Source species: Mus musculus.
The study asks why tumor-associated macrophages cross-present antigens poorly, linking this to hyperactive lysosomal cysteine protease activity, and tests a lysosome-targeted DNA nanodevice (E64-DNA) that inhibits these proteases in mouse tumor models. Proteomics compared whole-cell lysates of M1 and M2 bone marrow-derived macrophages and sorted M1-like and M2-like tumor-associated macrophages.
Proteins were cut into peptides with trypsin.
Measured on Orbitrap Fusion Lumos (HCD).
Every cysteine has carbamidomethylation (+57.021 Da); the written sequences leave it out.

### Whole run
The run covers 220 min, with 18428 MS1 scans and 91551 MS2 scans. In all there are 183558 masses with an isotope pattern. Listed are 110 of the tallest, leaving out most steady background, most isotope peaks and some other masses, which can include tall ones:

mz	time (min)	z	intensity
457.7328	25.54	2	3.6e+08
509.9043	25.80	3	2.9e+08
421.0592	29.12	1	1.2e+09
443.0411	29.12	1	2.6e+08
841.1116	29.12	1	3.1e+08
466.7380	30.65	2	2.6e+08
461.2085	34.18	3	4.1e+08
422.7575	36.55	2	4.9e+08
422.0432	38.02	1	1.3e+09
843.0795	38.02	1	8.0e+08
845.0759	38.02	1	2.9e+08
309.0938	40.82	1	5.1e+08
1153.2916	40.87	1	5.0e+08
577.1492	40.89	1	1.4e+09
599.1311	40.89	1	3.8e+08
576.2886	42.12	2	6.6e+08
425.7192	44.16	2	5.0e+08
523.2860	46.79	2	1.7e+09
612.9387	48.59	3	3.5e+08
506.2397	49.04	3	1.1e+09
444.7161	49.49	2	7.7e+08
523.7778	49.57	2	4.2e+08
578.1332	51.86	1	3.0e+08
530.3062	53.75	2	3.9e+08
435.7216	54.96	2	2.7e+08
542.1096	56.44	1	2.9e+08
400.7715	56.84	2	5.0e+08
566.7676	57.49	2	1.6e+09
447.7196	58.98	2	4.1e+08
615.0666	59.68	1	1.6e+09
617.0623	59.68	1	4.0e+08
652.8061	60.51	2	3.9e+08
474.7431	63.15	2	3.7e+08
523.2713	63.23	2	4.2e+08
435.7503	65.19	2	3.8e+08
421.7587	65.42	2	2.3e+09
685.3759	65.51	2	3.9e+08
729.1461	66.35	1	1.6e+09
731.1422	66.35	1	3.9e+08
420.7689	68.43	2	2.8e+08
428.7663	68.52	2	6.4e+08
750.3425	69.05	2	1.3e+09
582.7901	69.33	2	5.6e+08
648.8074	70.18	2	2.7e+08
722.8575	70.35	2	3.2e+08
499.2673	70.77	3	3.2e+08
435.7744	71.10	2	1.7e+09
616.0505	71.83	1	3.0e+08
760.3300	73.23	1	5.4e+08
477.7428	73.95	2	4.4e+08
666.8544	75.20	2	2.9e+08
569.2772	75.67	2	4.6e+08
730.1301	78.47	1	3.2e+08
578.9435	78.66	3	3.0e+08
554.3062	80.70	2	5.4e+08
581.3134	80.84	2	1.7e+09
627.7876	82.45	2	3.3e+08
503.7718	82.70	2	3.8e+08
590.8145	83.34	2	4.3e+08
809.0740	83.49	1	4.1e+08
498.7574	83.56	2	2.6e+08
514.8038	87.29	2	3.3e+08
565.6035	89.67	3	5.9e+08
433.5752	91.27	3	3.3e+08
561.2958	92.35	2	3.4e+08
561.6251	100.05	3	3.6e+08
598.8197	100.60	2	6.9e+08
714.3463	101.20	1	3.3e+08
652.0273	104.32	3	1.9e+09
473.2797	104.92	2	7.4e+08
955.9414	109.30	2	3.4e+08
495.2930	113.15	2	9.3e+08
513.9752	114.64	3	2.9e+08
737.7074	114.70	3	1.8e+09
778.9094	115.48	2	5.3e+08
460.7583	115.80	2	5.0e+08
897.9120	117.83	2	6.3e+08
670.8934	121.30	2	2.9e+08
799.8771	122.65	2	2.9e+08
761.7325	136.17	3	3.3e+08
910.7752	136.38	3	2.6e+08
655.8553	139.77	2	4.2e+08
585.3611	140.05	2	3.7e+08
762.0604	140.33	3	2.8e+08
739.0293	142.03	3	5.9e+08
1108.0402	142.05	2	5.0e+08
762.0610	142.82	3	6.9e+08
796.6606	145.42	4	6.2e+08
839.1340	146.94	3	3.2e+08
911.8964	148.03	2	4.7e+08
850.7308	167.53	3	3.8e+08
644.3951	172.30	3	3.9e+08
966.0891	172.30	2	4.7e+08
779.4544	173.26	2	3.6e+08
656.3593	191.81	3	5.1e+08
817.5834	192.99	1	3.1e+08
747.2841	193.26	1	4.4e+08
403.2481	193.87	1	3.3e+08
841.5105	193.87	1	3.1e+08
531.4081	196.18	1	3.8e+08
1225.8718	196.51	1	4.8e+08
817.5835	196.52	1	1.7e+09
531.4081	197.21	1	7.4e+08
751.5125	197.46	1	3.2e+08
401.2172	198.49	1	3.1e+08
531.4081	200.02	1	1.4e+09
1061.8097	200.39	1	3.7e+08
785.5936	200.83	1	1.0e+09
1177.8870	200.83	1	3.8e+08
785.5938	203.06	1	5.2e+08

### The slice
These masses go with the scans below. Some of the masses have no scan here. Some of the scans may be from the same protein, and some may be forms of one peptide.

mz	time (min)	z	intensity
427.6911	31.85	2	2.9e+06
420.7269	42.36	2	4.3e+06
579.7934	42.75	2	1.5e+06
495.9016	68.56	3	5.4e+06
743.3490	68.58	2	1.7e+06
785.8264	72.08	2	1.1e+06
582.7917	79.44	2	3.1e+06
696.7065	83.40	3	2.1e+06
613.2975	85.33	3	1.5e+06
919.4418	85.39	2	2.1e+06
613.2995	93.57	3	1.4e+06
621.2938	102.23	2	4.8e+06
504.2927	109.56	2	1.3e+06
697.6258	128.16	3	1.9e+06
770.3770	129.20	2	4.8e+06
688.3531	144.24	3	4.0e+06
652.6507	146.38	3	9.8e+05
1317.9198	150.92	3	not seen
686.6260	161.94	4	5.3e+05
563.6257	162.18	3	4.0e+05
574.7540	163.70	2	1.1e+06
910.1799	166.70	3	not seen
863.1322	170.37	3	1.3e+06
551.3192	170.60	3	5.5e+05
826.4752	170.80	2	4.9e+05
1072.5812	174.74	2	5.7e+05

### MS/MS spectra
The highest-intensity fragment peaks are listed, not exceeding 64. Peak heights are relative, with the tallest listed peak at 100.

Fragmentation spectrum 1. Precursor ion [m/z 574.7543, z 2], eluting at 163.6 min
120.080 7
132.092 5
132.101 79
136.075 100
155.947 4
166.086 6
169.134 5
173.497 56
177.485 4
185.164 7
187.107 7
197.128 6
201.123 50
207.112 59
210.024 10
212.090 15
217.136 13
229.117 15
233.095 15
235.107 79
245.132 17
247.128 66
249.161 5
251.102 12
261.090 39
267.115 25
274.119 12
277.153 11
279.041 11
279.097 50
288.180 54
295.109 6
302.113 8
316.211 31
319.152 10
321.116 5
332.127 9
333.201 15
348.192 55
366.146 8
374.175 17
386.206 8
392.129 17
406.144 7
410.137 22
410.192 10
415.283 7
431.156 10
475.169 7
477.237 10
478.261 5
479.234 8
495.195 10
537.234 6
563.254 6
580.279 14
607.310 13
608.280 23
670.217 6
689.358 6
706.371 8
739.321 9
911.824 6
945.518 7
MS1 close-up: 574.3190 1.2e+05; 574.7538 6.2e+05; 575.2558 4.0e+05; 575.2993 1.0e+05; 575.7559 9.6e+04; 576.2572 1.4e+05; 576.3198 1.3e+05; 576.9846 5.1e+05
Fragment assignments: 136.075 [Y immonium]; 235.107 [b(2)]; 132.101 [y(1)]; 247.128 [y(2)]; 207.112 [a(2)]; 348.192 [b(3)]; 279.097 [internal YD]; 261.090 [internal ME]; 267.115 [internal MY-CO]; 608.280 [b(5)]; 410.137 [internal MYD]; 392.129 [internal MEM]; 245.132 [internal LM]; 374.175 [internal LME]; 233.095 [internal ME-CO]; 229.117 [y(2)-H2O]; 580.279 [a(5)]; 217.136 [internal LM-CO]; 251.102 [internal YD-CO]; 277.153 [internal YL]; 410.192 [y(3)]; 739.321 [b(6)]; 479.234 [b(4)]; 537.234 [internal YLME]; 295.109 [internal MY]; 249.161 [internal YL-CO]
Assignment: AYLMEMYDI
P(correct): 99%

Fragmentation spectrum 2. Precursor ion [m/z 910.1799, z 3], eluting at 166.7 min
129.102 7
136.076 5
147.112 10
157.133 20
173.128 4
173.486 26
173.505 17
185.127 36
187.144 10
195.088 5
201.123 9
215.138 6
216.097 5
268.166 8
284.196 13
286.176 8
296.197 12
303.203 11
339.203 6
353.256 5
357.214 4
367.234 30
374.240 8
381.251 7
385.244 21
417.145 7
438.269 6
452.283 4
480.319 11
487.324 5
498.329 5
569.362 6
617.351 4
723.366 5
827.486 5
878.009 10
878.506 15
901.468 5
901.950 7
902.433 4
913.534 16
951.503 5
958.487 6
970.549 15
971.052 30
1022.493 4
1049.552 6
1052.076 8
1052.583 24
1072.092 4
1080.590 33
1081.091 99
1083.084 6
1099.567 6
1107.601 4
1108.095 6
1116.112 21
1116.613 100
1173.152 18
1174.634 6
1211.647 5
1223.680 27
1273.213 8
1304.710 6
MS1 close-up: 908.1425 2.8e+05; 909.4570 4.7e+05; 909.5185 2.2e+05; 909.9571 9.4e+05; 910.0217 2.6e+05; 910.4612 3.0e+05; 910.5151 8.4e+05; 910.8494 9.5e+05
Fragment assignments: 185.127 [b(2)]; 1080.590 [y(20)^2]; 367.234 [b(4)-H2O]; 971.052 [y(18)^2 iso1]; 1116.112 [y(21)^2]; 385.244 [b(4)]; 157.133 [a(2)]; 913.534 [y(9)]; 970.549 [y(18)^2]; 878.506 [y(16)^2 iso1]; 284.196 [b(3)]; 480.319 [b(5)-H2O]; 303.203 [y(3)]; 878.009 [y(16)^2]; 147.112 [y(1)]; 1052.076 [y(19)^2]; 286.176 [y(3)-NH3]; 374.240 [y(4)]; 129.102 [y(1)-H2O]; 1108.095 [y(21)-NH3^2 iso1]; 569.362 [b(6)]; 1304.710 [b(13)]; 487.324 [y(5)]; 498.329 [b(5)]; 136.076 [Y immonium]; 827.486 [y(15)^2]; 357.214 [y(4)-NH3]; 1072.092 [y(20)-NH3^2]; 1107.601 [y(21)-NH3^2]
Assignment: AIVTLAGYNATTQEILRPSELLAGVK
P(correct): 99%

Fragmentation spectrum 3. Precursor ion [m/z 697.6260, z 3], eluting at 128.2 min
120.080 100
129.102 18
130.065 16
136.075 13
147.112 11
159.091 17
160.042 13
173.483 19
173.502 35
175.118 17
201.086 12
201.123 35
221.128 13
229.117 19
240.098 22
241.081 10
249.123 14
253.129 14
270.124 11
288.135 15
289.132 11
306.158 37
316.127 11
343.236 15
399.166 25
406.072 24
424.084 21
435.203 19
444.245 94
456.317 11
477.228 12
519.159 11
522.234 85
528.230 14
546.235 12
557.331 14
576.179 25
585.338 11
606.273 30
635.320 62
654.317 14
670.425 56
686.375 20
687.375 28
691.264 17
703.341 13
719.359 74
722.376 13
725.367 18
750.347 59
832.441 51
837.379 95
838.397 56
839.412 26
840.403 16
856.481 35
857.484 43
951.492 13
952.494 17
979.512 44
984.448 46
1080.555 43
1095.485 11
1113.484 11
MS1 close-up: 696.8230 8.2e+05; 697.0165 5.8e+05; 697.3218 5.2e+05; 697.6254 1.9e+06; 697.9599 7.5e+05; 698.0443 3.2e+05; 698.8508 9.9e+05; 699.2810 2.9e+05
Fragment assignments: 120.080 [F immonium]; 837.379 [y(7)]; 522.234 [y(4)]; 635.320 [y(5)]; 750.347 [y(6)]; 984.448 [y(8)]; 306.158 [y(2)]; 435.203 [y(3)]; 175.118 [y(1)]; 691.264 [b(6)]; 1113.484 [y(9)]; 1095.485 [y(9)-H2O]; 289.132 [y(2)-NH3]
Assignment: DGEQNFSAEEFSDISEMR
P(correct): 99%

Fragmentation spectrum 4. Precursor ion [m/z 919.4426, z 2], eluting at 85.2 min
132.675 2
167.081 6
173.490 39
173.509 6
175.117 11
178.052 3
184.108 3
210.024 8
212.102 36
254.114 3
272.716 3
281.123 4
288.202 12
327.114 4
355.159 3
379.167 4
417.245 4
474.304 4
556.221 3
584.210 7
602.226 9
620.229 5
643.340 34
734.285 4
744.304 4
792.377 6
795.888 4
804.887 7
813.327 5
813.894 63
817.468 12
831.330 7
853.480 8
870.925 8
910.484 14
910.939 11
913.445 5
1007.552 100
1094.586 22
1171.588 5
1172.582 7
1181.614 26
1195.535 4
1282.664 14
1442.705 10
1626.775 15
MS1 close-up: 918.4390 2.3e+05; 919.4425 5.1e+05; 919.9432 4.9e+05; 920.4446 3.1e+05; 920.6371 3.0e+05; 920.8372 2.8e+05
Fragment assignments: 1007.552 [y(9)]; 813.894 [y(15)^2]; 212.102 [b(2)]; 643.340 [y(5)]; 1181.614 [y(11)]; 1094.586 [y(10)]; 1626.775 [y(15)]; 1282.664 [y(12)]; 288.202 [y(2)]; 175.117 [y(1)]; 910.939 [prec-NH3^2]; 1442.705 [y(13)]; 853.480 [y(7)]; 870.925 [y(16)^2]; 804.887 [y(15)-H2O^2]; 831.330 [b(8)]; 813.327 [b(8)-H2O]; 744.304 [b(7)]; 379.167 [b(4)-NH3]; 1195.535 [b(12)]; 417.245 [y(3)]; 184.108 [a(2)]; 556.221 [b(5)]
Assignment: PNPSCTSSPGPLPEEIR
P(correct): 99%

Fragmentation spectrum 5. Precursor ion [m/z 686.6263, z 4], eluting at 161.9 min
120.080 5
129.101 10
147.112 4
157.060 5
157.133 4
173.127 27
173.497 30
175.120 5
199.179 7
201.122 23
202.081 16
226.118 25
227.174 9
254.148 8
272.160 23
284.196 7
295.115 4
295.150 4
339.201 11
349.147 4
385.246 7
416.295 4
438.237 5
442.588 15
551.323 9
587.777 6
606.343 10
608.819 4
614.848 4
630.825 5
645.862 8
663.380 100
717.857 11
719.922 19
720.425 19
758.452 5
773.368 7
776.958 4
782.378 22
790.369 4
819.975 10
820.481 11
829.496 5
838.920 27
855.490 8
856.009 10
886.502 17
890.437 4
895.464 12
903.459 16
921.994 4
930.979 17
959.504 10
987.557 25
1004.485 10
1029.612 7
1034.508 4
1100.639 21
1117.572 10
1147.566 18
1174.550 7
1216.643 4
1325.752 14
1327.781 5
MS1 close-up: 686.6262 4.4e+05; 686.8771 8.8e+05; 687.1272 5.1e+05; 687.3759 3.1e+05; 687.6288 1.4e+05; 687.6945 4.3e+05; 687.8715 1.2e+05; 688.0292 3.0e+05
Fragment assignments: 663.380 [y(12)^2]; 173.127 [internal SL-CO]; 987.557 [y(9)]; 226.118 [internal PQ]; 201.122 [internal SL]; 272.160 [internal ASL]; 1100.639 [y(10)]; 720.425 [y(13)^2 iso1]; 719.922 [y(13)^2]; 886.502 [y(8)]; 903.459 [b(8)]; 202.081 [b(2)]; 442.588 [y(12)^3]; 1325.752 [y(12)]; 820.481 [y(15)^2 iso1]; 339.201 [internal LPQ]; 819.975 [y(15)^2]; 606.343 [y(11)-NH3^2]; 227.174 [internal LL]; 855.490 [y(16)^2]; 254.148 [internal ASL-H2O]; 1174.550 [b(11)-H2O]; 385.246 [internal ASLL]; 199.179 [internal LL-CO]; 587.777 [b(11)-H2O^2]; 829.496 [y(7)]; 120.080 [F immonium]; 175.120 [y(1)]; 758.452 [y(6)]; 614.848 [y(11)^2]; 416.295 [y(3)]; 790.369 [b(7)]; 1034.508 [b(9)]; 349.147 [b(3)]
Assignment: SNFSKPELMASLLPQLTGAENVLKR
P(correct): 99%

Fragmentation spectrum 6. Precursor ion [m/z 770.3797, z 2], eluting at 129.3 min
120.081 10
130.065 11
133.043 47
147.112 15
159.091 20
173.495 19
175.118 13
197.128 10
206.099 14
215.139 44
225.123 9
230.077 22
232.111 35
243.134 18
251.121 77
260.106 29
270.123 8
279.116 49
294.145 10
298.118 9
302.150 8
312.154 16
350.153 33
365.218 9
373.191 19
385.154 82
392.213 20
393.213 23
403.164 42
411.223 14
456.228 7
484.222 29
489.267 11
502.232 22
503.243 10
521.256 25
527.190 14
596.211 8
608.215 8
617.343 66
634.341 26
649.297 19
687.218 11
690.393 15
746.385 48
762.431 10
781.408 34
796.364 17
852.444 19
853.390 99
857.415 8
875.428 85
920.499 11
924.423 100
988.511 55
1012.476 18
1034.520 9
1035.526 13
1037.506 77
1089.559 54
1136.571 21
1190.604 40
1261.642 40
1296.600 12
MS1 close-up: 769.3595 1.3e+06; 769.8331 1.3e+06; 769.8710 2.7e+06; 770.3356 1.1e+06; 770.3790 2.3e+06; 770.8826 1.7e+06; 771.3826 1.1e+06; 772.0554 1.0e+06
Fragment assignments: 875.428 [y(7)]; 251.121 [a(2)]; 617.343 [y(5)]; 988.511 [y(8)]; 1089.559 [y(9)]; 279.116 [b(2)]; 746.385 [y(6)]; 1190.604 [y(10)]; 1261.642 [y(11)]; 350.153 [b(3)]; 175.118 [y(1)]; 120.081 [F immonium]; 857.415 [y(7)-H2O]
Assignment: MFATTLEEPTMLR
P(correct): 99%
Likely also present: EICVLAGFCNEVK (2+), giving 147.112 [y(1)]; 243.134 [b(2)]; 403.164 [b(3)]; 489.267 [y(4)]; 502.232 [b(4)]; 649.297 [y(5)]; 796.364 [y(6)]; 853.390 [y(7)]; 924.423 [y(8)]; 1037.506 [y(9)]; 1136.571 [y(10)]; 1296.600 [y(11)]

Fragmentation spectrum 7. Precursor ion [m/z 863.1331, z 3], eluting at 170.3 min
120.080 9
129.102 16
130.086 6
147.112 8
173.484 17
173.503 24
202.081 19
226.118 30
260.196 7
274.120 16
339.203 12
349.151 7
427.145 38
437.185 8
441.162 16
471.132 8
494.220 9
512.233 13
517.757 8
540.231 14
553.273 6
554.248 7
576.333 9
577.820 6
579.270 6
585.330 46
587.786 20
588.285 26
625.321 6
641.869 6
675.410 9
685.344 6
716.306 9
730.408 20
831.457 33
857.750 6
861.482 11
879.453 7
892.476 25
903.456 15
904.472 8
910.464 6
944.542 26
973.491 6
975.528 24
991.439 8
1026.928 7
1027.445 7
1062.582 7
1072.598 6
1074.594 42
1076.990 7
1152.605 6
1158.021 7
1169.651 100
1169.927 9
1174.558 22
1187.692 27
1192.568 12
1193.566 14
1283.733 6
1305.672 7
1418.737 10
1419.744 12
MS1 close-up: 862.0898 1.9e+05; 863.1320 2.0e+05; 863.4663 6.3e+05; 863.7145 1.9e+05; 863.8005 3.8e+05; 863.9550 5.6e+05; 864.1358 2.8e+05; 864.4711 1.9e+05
Against scan 5, this peptide measures about 156.10 Da lighter. The peaks in common include that scan's b(2), b(3) and b(8). Shifted by that mass: that scan's y(3) to 260.196 (y(2) here), y(8) to 730.408 (y(7) here), y(9) to 831.457 (y(8) here), y(10) to 944.542 (y(9) here), y(12) to 1169.651 (y(11) here).
Fragment assignments: 1169.651 [y(11)]; 585.330 [y(11)^2]; 831.457 [y(8)]; 226.118 [internal PQ]; 588.285 [b(11)-H2O^2 iso1]; 944.542 [y(9)]; 1174.558 [b(11)-H2O]; 730.408 [y(7)]; 587.786 [b(11)-H2O^2]; 202.081 [b(2)]; 129.102 [y(1)-H2O]; 903.456 [b(8)]; 1193.566 [b(11) iso1]; 339.203 [internal LPQ]; 1192.568 [b(11)]; 1419.744 [b(13) iso1]; 1418.737 [b(13)]; 576.333 [y(11)-H2O^2]; 120.080 [F immonium]; 517.757 [b(9)^2]; 147.112 [y(1)]; 260.196 [y(2)]; 349.151 [b(3)]; 553.273 [b(10)^2]; 130.086 [y(1)-NH3]; 1072.598 [y(10)]; 641.869 [y(12)^2]
Assignment: SNFSKPELMASLLPQLTGAENVLK
P(correct): 99%

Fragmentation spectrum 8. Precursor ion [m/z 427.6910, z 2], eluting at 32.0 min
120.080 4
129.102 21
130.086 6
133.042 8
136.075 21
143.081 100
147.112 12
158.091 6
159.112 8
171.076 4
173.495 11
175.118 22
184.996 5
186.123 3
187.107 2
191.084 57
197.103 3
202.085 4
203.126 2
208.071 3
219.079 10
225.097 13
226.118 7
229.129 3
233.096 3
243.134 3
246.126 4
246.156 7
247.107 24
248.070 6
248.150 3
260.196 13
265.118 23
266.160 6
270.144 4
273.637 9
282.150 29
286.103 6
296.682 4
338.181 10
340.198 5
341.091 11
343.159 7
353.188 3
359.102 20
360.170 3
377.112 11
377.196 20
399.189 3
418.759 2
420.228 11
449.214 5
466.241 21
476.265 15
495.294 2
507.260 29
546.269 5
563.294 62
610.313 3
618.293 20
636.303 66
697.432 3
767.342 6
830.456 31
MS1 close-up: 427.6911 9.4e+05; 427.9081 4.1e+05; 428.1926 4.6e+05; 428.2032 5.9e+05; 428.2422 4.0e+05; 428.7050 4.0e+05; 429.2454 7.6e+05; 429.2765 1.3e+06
Fragment assignments: 636.303 [y(5)]; 191.084 [a(2)]; 507.260 [y(4)]; 129.102 [y(1)-H2O]; 618.293 [y(5)-H2O]; 359.102 [internal ESC-H2O]; 260.196 [y(2)]; 147.112 [y(1)]; 377.112 [internal ESC]; 420.228 [y(3)]; 219.079 [b(2)]; 133.042 [C(cam) immonium]; 767.342 [y(6)]; 130.086 [y(1)-NH3]
Assignment: SMESCLK
P(correct): 99%

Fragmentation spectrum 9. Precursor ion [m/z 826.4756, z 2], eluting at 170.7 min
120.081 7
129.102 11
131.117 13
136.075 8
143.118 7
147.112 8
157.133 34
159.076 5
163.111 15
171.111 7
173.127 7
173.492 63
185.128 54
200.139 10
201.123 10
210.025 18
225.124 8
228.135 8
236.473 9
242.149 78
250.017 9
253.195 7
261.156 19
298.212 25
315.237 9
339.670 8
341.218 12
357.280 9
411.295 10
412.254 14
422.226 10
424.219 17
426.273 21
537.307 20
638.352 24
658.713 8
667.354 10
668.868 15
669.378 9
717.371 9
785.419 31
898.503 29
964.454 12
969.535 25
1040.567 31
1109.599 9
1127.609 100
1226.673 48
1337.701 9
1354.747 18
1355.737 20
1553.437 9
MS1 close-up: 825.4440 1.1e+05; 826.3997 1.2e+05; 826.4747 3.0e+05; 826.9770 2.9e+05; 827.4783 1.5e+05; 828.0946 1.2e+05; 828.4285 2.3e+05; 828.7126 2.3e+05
Fragment assignments: 1127.609 [y(10)]; 242.149 [internal IQ]; 185.128 [b(2)]; 1226.673 [y(11)]; 157.133 [a(2)]; 785.419 [y(6)]; 1040.567 [y(9)]; 898.503 [y(7)]; 298.212 [b(3)]; 969.535 [y(8)]; 638.352 [y(5)]; 426.273 [b(4)]; 537.307 [y(4)]; 261.156 [y(2)]; 1354.747 [y(12)]; 424.219 [y(3)]; 668.868 [y(12)-H2O^2]; 341.218 [internal IQV]; 129.102 [y(1)-H2O]; 200.139 [internal QV-CO]; 1109.599 [y(10)-H2O]; 1337.701 [y(12)-NH3]; 136.075 [Y immonium]; 228.135 [internal QV]; 147.112 [y(1)]; 120.081 [F immonium]; 159.076 [internal SA]
Assignment: AIIQVSAALFTLYNK
P(correct): 99%

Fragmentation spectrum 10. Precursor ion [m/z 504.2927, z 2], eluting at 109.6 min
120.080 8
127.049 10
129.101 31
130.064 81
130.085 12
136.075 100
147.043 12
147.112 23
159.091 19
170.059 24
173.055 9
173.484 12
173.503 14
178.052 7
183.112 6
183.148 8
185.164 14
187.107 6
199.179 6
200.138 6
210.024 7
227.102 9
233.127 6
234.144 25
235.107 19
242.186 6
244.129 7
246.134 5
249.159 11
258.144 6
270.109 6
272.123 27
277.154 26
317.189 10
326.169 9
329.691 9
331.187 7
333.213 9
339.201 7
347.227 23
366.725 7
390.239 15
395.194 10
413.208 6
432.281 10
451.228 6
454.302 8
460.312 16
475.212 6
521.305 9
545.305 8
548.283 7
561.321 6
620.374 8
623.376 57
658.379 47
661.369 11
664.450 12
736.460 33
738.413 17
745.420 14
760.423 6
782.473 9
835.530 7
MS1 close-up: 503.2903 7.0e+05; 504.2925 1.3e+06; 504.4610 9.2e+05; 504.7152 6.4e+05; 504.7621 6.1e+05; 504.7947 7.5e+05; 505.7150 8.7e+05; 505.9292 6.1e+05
Fragment assignments: 136.075 [Y immonium]; 623.376 [y(5)]; 736.460 [y(6)]; 129.101 [y(1)-H2O]; 272.123 [b(3)]; 234.144 [y(2)]; 347.227 [y(3)]; 147.112 [y(1)]; 460.312 [y(4)]; 390.239 [internal IYI]; 130.085 [y(1)-NH3]; 173.055 [b(2)]; 244.129 [a(3)]; 835.530 [y(7)]
Assignment: GDVIYILSK
P(correct): 99%
Likely also present: LKGPDINLPEVSVK (3+), giving 242.186 [b(2)]; 333.213 [y(3)]; 432.281 [y(4)]; 561.321 [y(5)]; 658.379 [y(6)]; 738.413 [b(7)]

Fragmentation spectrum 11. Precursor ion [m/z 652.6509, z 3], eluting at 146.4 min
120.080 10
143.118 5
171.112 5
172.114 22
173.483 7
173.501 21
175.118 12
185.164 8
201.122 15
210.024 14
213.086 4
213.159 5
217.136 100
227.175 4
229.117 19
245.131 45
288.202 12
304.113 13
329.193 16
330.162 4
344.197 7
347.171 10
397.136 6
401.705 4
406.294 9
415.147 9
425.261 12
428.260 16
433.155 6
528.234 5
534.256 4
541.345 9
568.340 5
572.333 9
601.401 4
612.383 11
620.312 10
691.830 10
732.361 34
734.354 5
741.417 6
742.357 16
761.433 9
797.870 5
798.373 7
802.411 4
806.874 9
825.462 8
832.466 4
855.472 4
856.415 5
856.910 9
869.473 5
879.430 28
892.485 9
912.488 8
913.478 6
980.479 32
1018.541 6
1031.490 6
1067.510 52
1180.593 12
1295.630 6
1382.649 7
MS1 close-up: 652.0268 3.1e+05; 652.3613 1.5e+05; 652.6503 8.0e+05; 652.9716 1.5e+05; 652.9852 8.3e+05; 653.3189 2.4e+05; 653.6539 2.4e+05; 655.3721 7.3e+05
Fragment assignments: 217.136 [a(2)]; 1067.510 [y(8)]; 245.131 [b(2)]; 732.361 [y(5)]; 980.479 [y(7)]; 879.430 [y(6)]; 229.117 [internal VE]; 742.357 [y(12)^2]; 201.122 [internal LS]; 304.113 [internal TSD]; 288.202 [y(2)]; 175.118 [y(1)]; 1180.593 [y(9)]; 425.261 [y(3)]; 120.080 [F immonium]; 691.830 [y(11)^2]; 856.910 [y(14)^2 iso1]; 572.333 [y(4)]; 806.874 [y(13)^2]; 185.164 [internal LV-CO]; 1382.649 [y(11)]; 344.197 [b(3)]; 798.373 [y(13)-NH3^2]; 433.155 [internal ETSD]; 1295.630 [y(10)]; 213.159 [internal LV]; 797.870 [y(13)-H2O^2]; 856.415 [y(14)^2]; 534.256 [y(8)^2]
Assignment: MLVETSDLSTFCFHLR
P(correct): 99%
Likely also present: LIHFSGVALGEACTIVLR (3+), giving 227.175 [b(2)]; 601.401 [y(5)]; 761.433 [y(6)]; 825.462 [b(8)]; 832.466 [y(7)]; 1018.541 [y(9)]

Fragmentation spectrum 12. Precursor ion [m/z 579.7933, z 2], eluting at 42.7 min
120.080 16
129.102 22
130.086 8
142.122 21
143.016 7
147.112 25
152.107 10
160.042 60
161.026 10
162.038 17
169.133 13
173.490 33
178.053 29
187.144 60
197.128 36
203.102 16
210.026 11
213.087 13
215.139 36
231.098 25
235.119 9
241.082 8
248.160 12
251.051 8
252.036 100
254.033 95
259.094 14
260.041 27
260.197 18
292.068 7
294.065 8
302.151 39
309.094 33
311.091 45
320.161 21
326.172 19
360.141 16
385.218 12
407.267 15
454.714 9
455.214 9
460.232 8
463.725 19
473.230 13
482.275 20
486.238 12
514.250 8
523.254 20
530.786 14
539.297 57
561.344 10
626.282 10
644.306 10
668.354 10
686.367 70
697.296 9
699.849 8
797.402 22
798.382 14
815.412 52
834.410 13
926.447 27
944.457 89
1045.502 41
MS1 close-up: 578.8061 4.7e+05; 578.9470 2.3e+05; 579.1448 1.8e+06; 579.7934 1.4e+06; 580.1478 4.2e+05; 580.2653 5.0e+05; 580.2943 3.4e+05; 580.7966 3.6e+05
Fragment assignments: 944.457 [y(8)]; 686.367 [y(6)]; 187.144 [a(2)]; 539.297 [y(5)]; 815.412 [y(7)]; 1045.502 [y(9)]; 302.151 [internal FGP]; 197.128 [b(2)-H2O]; 215.139 [b(2)]; 926.447 [y(8)-H2O]; 231.098 [internal TE]; 147.112 [y(1)]; 797.402 [y(7)-H2O]; 129.102 [y(1)-H2O]; 523.254 [y(9)^2]; 482.275 [y(4)]; 326.172 [b(3)-H2O]; 463.725 [y(8)-H2O^2]; 360.141 [internal TEE]; 120.080 [F immonium]; 203.102 [internal TE-CO]; 798.382 [y(7)-NH3]; 259.094 [internal EE]; 213.087 [internal TE-H2O]; 473.230 [b(4)]; 248.160 [y(2)]; 385.218 [y(3)]; 668.354 [y(6)-H2O]; 455.214 [b(4)-H2O]; 235.119 [internal PH]; 241.082 [internal EE-H2O]; 130.086 [y(1)-NH3]; 514.250 [y(9)-H2O^2]
Assignment: LTEEFGPHTK
P(correct): 99%

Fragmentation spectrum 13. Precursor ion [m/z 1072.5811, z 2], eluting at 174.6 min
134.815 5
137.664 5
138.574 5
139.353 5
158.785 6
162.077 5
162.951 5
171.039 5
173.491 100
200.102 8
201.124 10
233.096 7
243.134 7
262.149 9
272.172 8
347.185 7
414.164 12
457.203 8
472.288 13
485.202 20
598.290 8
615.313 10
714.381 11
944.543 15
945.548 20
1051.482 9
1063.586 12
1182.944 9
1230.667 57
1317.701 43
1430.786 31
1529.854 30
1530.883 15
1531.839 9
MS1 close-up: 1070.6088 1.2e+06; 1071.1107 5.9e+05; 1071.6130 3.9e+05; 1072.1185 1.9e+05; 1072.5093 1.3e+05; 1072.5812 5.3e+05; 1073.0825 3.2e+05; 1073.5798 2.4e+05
Fragment assignments: 1230.667 [y(11)]; 1317.701 [y(12)]; 1430.786 [y(13)]; 1529.854 [y(14)]; 485.202 [b(6)-NH3]; 472.288 [y(4)]; 1063.586 [prec-H2O^2]; 414.164 [b(5)-NH3]; 714.381 [b(8)]; 201.124 [internal LS]; 615.313 [b(7)]; 598.290 [b(7)-NH3]; 272.172 [y(2)]; 200.102 [b(2)]
Assignment: QASSGAIVLSPAMQAFISLPR
P(correct): 90%

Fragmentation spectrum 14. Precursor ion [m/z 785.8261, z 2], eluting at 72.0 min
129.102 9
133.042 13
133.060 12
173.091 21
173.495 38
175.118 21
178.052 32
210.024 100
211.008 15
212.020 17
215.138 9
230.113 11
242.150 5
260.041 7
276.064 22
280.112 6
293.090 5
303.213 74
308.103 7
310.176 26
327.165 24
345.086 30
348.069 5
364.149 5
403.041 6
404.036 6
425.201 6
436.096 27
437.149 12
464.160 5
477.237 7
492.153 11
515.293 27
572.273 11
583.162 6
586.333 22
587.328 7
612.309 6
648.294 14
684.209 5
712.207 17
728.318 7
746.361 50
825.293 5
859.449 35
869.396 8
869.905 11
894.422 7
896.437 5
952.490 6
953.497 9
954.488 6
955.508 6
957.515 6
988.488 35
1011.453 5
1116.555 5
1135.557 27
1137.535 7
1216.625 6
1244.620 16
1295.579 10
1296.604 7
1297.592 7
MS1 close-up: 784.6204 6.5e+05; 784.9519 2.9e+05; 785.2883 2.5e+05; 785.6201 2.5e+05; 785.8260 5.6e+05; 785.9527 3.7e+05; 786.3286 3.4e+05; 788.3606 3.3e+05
Fragment assignments: 303.213 [y(2)]; 746.361 [y(6)]; 859.449 [y(7)]; 988.488 [y(8)]; 436.096 [b(3)]; 515.293 [y(4)]; 1135.557 [y(9)]; 586.333 [y(5)]; 276.064 [b(2)]; 175.118 [y(1)]; 712.207 [b(5)]; 648.294 [y(10)^2]; 133.042 [C(cam) immonium]; 437.149 [internal CFE]; 1295.579 [y(10)]; 728.318 [y(11)^2]; 308.103 [internal CF]; 583.162 [b(4)]; 280.112 [internal CF-CO]; 684.209 [a(5)]; 825.293 [b(6)]
Assignment: DCCFEICAPDKR
P(correct): 99%

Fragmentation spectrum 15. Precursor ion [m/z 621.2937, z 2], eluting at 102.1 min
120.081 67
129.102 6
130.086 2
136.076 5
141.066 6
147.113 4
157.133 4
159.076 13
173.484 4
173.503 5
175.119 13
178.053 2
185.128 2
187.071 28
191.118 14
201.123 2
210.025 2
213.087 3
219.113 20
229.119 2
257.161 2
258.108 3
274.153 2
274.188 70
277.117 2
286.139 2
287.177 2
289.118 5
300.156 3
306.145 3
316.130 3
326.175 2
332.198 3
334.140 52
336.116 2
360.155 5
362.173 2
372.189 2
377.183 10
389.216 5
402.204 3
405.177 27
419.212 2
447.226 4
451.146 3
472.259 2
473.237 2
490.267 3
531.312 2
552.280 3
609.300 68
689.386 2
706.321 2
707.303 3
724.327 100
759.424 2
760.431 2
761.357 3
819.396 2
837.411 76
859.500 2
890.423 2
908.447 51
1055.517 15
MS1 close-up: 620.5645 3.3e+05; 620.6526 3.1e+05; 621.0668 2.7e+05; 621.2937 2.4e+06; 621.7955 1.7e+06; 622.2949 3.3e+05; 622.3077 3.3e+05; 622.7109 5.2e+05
Fragment assignments: 724.327 [y(6)]; 837.411 [y(7)]; 274.188 [y(2)]; 609.300 [y(5)]; 120.081 [F immonium]; 334.140 [b(3)]; 908.447 [y(8)]; 187.071 [b(2)]; 405.177 [b(4)]; 219.113 [internal FA]; 1055.517 [y(9)]; 191.118 [internal FA-CO]; 175.119 [y(1)]; 159.076 [a(2)]; 377.183 [a(4)]; 136.076 [Y immonium]; 389.216 [y(3)]; 157.133 [internal AI-CO]; 447.226 [internal FAID]; 300.156 [internal AID]; 552.280 [y(4)]; 306.145 [a(3)]; 707.303 [y(6)-NH3]; 332.198 [internal FAI]; 316.130 [b(3)-H2O]; 451.146 [internal DGYD]; 185.128 [internal AI]; 257.161 [y(2)-NH3]; 706.321 [y(6)-H2O]; 277.117 [internal EF]; 229.119 [internal ID]; 201.123 [internal ID-CO]; 372.189 [y(3)-NH3]; 419.212 [y(7)^2]; 819.396 [y(7)-H2O]; 286.139 [internal IDG]
Assignment: GEFAIDGYDVR
P(correct): 99%

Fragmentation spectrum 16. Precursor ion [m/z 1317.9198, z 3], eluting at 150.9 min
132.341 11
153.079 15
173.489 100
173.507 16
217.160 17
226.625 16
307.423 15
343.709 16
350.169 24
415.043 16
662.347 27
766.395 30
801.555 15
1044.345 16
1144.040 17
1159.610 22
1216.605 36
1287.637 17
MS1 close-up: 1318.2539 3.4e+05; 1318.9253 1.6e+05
Fragment assignments: 1216.605 [y(12)]; 766.395 [y(15)^2]; 662.347 [y(6)]; 350.169 [b(3)]; 1159.610 [y(11)]; 1287.637 [y(13)]
Assignment: SVYLQEFQDKGDAEDGDEYDDPFAGPADTISLASER at M+1
P(correct): 60%

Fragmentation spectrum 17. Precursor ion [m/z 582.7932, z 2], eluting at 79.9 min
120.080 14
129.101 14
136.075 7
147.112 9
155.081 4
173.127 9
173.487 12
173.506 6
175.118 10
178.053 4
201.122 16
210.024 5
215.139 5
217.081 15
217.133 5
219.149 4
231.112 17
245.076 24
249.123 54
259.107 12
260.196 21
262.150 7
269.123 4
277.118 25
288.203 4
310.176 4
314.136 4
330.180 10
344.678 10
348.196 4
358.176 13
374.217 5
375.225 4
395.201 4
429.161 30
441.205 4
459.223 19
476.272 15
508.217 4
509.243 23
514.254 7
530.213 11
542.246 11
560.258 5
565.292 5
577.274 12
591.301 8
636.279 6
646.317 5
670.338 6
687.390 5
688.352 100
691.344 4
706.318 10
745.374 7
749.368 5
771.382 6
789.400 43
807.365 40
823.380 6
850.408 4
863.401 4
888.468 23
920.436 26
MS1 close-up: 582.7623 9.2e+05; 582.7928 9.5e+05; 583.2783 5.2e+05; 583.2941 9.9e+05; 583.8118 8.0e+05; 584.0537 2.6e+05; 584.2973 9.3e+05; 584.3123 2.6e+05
Fragment assignments: 688.352 [y(6)]; 249.123 [a(2)]; 789.400 [y(7)]; 429.161 [internal PDTD]; 277.118 [b(2)]; 888.468 [y(8)]; 260.196 [y(2)]; 459.223 [b(4)-H2O]; 201.122 [internal VT]; 217.081 [internal DT]; 476.272 [y(4)]; 120.080 [F immonium]; 129.101 [y(1)-H2O]; 358.176 [b(3)-H2O]; 259.107 [b(2)-H2O]; 542.246 [internal PDTDI]; 344.678 [y(6)^2]; 173.127 [internal VT-CO]; 147.112 [y(1)]; 591.301 [y(5)]; 670.338 [y(6)-H2O]; 771.382 [y(7)-H2O]; 348.196 [a(3)]; 375.225 [y(3)]; 395.201 [y(7)^2]; 314.136 [internal TPD]
Assignment: EFVTPDTDIK
P(correct): 99%

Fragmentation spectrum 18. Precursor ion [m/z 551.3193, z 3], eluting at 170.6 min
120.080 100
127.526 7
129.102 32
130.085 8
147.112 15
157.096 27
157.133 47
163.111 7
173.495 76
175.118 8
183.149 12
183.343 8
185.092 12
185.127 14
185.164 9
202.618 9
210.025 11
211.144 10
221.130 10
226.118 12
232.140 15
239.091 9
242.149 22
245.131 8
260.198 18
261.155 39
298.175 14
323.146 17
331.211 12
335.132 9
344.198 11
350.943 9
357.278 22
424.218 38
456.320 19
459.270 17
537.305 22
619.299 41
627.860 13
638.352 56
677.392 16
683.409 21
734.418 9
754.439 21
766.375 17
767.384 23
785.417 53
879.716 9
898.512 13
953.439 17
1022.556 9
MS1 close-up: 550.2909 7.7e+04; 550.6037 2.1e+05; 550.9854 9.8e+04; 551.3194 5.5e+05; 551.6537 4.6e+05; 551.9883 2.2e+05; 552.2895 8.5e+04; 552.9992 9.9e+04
The same neutral mass as scan 9, in a different charge state and at about the same time. Shared peaks include scan 9's b(2), y(1), y(2), y(3), y(4), y(5), y(6) and y(7).
Fragment assignments: 120.080 [F immonium]; 638.352 [y(5)]; 785.417 [y(6)]; 157.133 [a(2)]; 261.155 [y(2)]; 424.218 [y(3)]; 129.102 [y(1)-H2O]; 537.305 [y(4)]; 242.149 [internal IQ]; 683.409 [b(7)]; 754.439 [b(8)]; 147.112 [y(1)]; 185.127 [b(2)]; 898.512 [y(7)]; 734.418 [y(13)^2]; 1022.556 [y(9)-H2O]; 130.085 [y(1)-NH3]
Assignment: AIIQVSAALFTLYNK
P(correct): 99%

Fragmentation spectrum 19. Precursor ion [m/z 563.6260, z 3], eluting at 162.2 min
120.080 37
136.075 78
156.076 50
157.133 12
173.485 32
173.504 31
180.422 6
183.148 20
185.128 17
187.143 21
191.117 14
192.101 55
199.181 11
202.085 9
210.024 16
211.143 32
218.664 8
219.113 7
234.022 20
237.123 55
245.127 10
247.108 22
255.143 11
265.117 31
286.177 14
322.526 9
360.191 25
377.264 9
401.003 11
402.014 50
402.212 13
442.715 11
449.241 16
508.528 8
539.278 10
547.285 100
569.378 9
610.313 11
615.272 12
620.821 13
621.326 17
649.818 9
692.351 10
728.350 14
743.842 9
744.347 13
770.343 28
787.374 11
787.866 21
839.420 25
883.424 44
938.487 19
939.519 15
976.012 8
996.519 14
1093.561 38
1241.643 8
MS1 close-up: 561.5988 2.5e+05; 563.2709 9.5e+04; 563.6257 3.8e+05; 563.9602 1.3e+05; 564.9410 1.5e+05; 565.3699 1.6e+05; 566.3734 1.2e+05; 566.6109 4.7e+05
Fragment assignments: 547.285 [y(9)^2]; 136.075 [Y immonium]; 237.123 [a(2)]; 156.076 [y(1)]; 883.424 [y(7)]; 1093.561 [y(9)]; 120.080 [F immonium]; 211.143 [internal PL]; 265.117 [b(2)]; 770.343 [y(6)]; 360.191 [b(3)-H2O]; 247.108 [b(2)-H2O]; 183.148 [internal PL-CO]; 185.128 [internal IA]; 621.326 [y(10)^2 iso1]; 449.241 [b(4)]; 996.519 [y(8)]; 286.177 [internal TIA]; 191.117 [internal AF-CO]; 620.821 [y(10)^2]; 402.212 [y(3)]; 157.133 [internal IA-CO]; 610.313 [y(5)]; 255.143 [y(2)]; 692.351 [internal PLICAH]; 539.278 [y(4)]; 245.127 [internal FP]; 219.113 [internal AF]
Assignment: YTIAFPLICAHFVH
P(correct): 99%

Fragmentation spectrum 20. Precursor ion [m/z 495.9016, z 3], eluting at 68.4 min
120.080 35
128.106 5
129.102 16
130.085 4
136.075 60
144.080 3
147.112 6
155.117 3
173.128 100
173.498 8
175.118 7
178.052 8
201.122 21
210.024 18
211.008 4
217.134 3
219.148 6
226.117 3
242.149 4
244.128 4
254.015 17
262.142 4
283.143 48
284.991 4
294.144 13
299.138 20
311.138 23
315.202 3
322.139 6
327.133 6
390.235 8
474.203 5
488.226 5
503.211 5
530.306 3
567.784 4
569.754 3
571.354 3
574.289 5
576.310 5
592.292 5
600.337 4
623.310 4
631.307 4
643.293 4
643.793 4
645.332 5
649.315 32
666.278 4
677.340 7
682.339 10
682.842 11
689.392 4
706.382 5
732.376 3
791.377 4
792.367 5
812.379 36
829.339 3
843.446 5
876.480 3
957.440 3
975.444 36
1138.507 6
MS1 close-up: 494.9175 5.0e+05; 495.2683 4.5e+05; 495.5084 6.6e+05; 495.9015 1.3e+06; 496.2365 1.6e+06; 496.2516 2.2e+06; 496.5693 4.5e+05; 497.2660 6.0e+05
Fragment assignments: 173.128 [a(2)]; 136.075 [Y immonium]; 283.143 [internal FY-CO]; 975.444 [y(8)]; 812.379 [y(7)]; 120.080 [F immonium]; 649.315 [y(6)]; 311.138 [internal FY]; 201.122 [b(2)]; 299.138 [internal YY-CO]; 129.102 [y(1)-H2O]; 390.235 [y(3)]; 147.112 [y(1)]; 327.133 [internal YY]; 1138.507 [y(9)]; 574.289 [y(5)-H2O]; 488.226 [y(8)^2]; 592.292 [y(5)]; 474.203 [internal FYY]; 631.307 [y(6)-H2O]; 643.793 [y(10)^2 iso1]; 262.142 [y(2)]; 643.293 [y(10)^2]; 244.128 [y(2)-H2O]; 130.085 [y(1)-NH3]; 569.754 [y(9)^2]; 957.440 [y(8)-H2O]
Assignment: TVFYYYGSDKDK
P(correct): 99%

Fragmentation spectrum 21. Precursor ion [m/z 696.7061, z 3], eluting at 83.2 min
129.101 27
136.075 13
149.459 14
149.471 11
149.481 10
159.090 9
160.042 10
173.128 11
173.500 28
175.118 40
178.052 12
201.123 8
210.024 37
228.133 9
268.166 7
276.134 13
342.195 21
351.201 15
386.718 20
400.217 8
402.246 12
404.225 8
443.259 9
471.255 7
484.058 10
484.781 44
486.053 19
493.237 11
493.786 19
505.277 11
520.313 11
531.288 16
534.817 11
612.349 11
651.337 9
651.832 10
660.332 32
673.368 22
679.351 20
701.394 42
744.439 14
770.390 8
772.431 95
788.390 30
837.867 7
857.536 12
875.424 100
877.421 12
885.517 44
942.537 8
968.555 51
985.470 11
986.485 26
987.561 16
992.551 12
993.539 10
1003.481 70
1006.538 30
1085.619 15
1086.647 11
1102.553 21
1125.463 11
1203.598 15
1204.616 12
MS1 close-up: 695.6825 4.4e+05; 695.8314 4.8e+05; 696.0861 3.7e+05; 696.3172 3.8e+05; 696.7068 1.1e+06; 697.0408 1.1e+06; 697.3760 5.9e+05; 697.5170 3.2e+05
Fragment assignments: 875.424 [y(7)]; 772.431 [b(8)]; 1003.481 [y(8)]; 968.555 [b(10)-H2O]; 484.781 [b(10)-H2O^2]; 885.517 [b(9)]; 701.394 [b(7)]; 175.118 [y(1)]; 660.332 [y(5)]; 788.390 [y(6)]; 1102.553 [y(9)]; 342.195 [b(7)-H2O^2]; 386.718 [b(8)^2]; 493.786 [b(10)^2]; 531.288 [y(4)]; 351.201 [b(7)^2]; 1203.598 [y(10)]; 744.439 [a(8)]; 402.246 [y(3)]; 612.349 [b(6)-H2O]; 493.237 [y(8)-H2O^2]; 985.470 [y(8)-H2O]; 173.128 [internal TV-CO]; 228.133 [b(4)-NH3^2]; 443.259 [b(9)^2]; 201.123 [internal TV]
Assignment: RTLTGTAALTVQSQEENLR
P(correct): 99%

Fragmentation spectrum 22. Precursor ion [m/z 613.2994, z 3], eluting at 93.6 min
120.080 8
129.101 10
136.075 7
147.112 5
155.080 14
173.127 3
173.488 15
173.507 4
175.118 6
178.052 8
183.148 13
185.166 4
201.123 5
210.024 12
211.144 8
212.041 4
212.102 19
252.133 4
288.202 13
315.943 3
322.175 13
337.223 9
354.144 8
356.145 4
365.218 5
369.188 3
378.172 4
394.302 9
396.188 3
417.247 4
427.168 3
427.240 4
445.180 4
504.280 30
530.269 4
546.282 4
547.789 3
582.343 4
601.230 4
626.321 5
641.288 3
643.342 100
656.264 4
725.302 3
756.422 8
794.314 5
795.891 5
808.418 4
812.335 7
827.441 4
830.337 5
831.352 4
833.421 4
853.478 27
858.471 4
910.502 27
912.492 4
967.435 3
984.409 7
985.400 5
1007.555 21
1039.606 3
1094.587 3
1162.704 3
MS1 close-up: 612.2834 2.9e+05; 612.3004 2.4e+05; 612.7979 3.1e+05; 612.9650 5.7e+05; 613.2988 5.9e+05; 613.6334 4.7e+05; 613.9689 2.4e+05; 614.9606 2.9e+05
The same neutral mass as scan 4, in a different charge state, but 8 min later. Recurring here: scan 4's b(2), y(1), y(2), y(3), y(5), y(7), y(9) and y(10).
Fragment assignments: 643.342 [y(5)]; 504.280 [y(9)^2]; 853.478 [y(7)]; 910.502 [y(8)]; 1007.555 [y(9)]; 212.102 [b(2)]; 155.080 [internal PG]; 183.148 [internal PL-CO]; 288.202 [y(2)]; 322.175 [y(5)^2]; 211.144 [internal PL]; 756.422 [y(6)]; 175.118 [y(1)]; 365.218 [internal PGPL]; 626.321 [y(5)-NH3]; 985.400 [b(10)]; 252.133 [internal PGP]; 427.240 [y(7)^2]; 378.172 [b(4)-H2O]; 546.282 [y(4)]; 417.247 [y(3)]; 356.145 [internal PEE]; 1094.587 [y(10)]; 547.789 [y(10)^2]; 396.188 [b(4)]
Assignment: PNPSCTSSPGPLPEEIR
P(correct): 99%

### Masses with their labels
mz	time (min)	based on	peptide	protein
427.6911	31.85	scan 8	SMESCLK	Nckap1l
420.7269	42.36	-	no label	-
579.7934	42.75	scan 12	LTEEFGPHTK	Nckap1l
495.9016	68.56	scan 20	TVFYYYGSDKDK	Skap2
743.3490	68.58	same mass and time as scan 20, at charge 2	TVFYYYGSDKDK	Skap2
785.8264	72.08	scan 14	DCCFEICAPDKR	Skap2
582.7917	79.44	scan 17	EFVTPDTDIK	Nckap1l
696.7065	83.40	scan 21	RTLTGTAALTVQSQEENLR	Lta4h
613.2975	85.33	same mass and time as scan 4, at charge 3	PNPSCTSSPGPLPEEIR	Skap2
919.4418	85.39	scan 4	PNPSCTSSPGPLPEEIR	Skap2
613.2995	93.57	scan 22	PNPSCTSSPGPLPEEIR	Skap2
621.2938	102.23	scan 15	GEFAIDGYDVR	Skap2
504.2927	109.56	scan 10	GDVIYILSK	Skap2
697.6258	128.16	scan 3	DGEQNFSAEEFSDISEMR	Nckap1l
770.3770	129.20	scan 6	MFATTLEEPTMLR	Nckap1l
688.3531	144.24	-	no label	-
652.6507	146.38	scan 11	MLVETSDLSTFCFHLR	Nckap1l
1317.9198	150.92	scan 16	SVYLQEFQDKGDAEDGDEYDDPFAGPADTISLASER at M+1 (uncertain)	Skap2, if the peptide is right
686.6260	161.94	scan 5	SNFSKPELMASLLPQLTGAENVLKR	Nckap1l
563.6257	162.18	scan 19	YTIAFPLICAHFVH	Nckap1l
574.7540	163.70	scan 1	AYLMEMYDI	Skap2
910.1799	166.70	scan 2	AIVTLAGYNATTQEILRPSELLAGVK	Nckap1l
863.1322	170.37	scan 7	SNFSKPELMASLLPQLTGAENVLK	Nckap1l
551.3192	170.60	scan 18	AIIQVSAALFTLYNK	Nckap1l
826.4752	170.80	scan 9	AIIQVSAALFTLYNK	Nckap1l
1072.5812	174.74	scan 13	QASSGAIVLSPAMQAFISLPR	Nckap1l

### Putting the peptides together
- Scans 1, 4, 10, 14, 15, 20 and 22: 6 peptides of Src kinase-associated phosphoprotein 2 (Skap2, Q3UND0). These scans cover residues 2-18, 147-158, 162-172, 184-195, 320-328 and 350-358 of its 358 residues. Scan 16 may belong here too.
- Scans 2, 3, 5, 6, 7, 8, 9, 11, 12, 13, 17, 18 and 19: 12 peptides of Nck-associated protein 1-like (Nckap1l, Q8K1X4). These scans cover residues 50-56, 190-199, 531-546, 551-577, 720-745, 800-838, 883-907, 945-954 and 1036-1050 of its 1134 residues.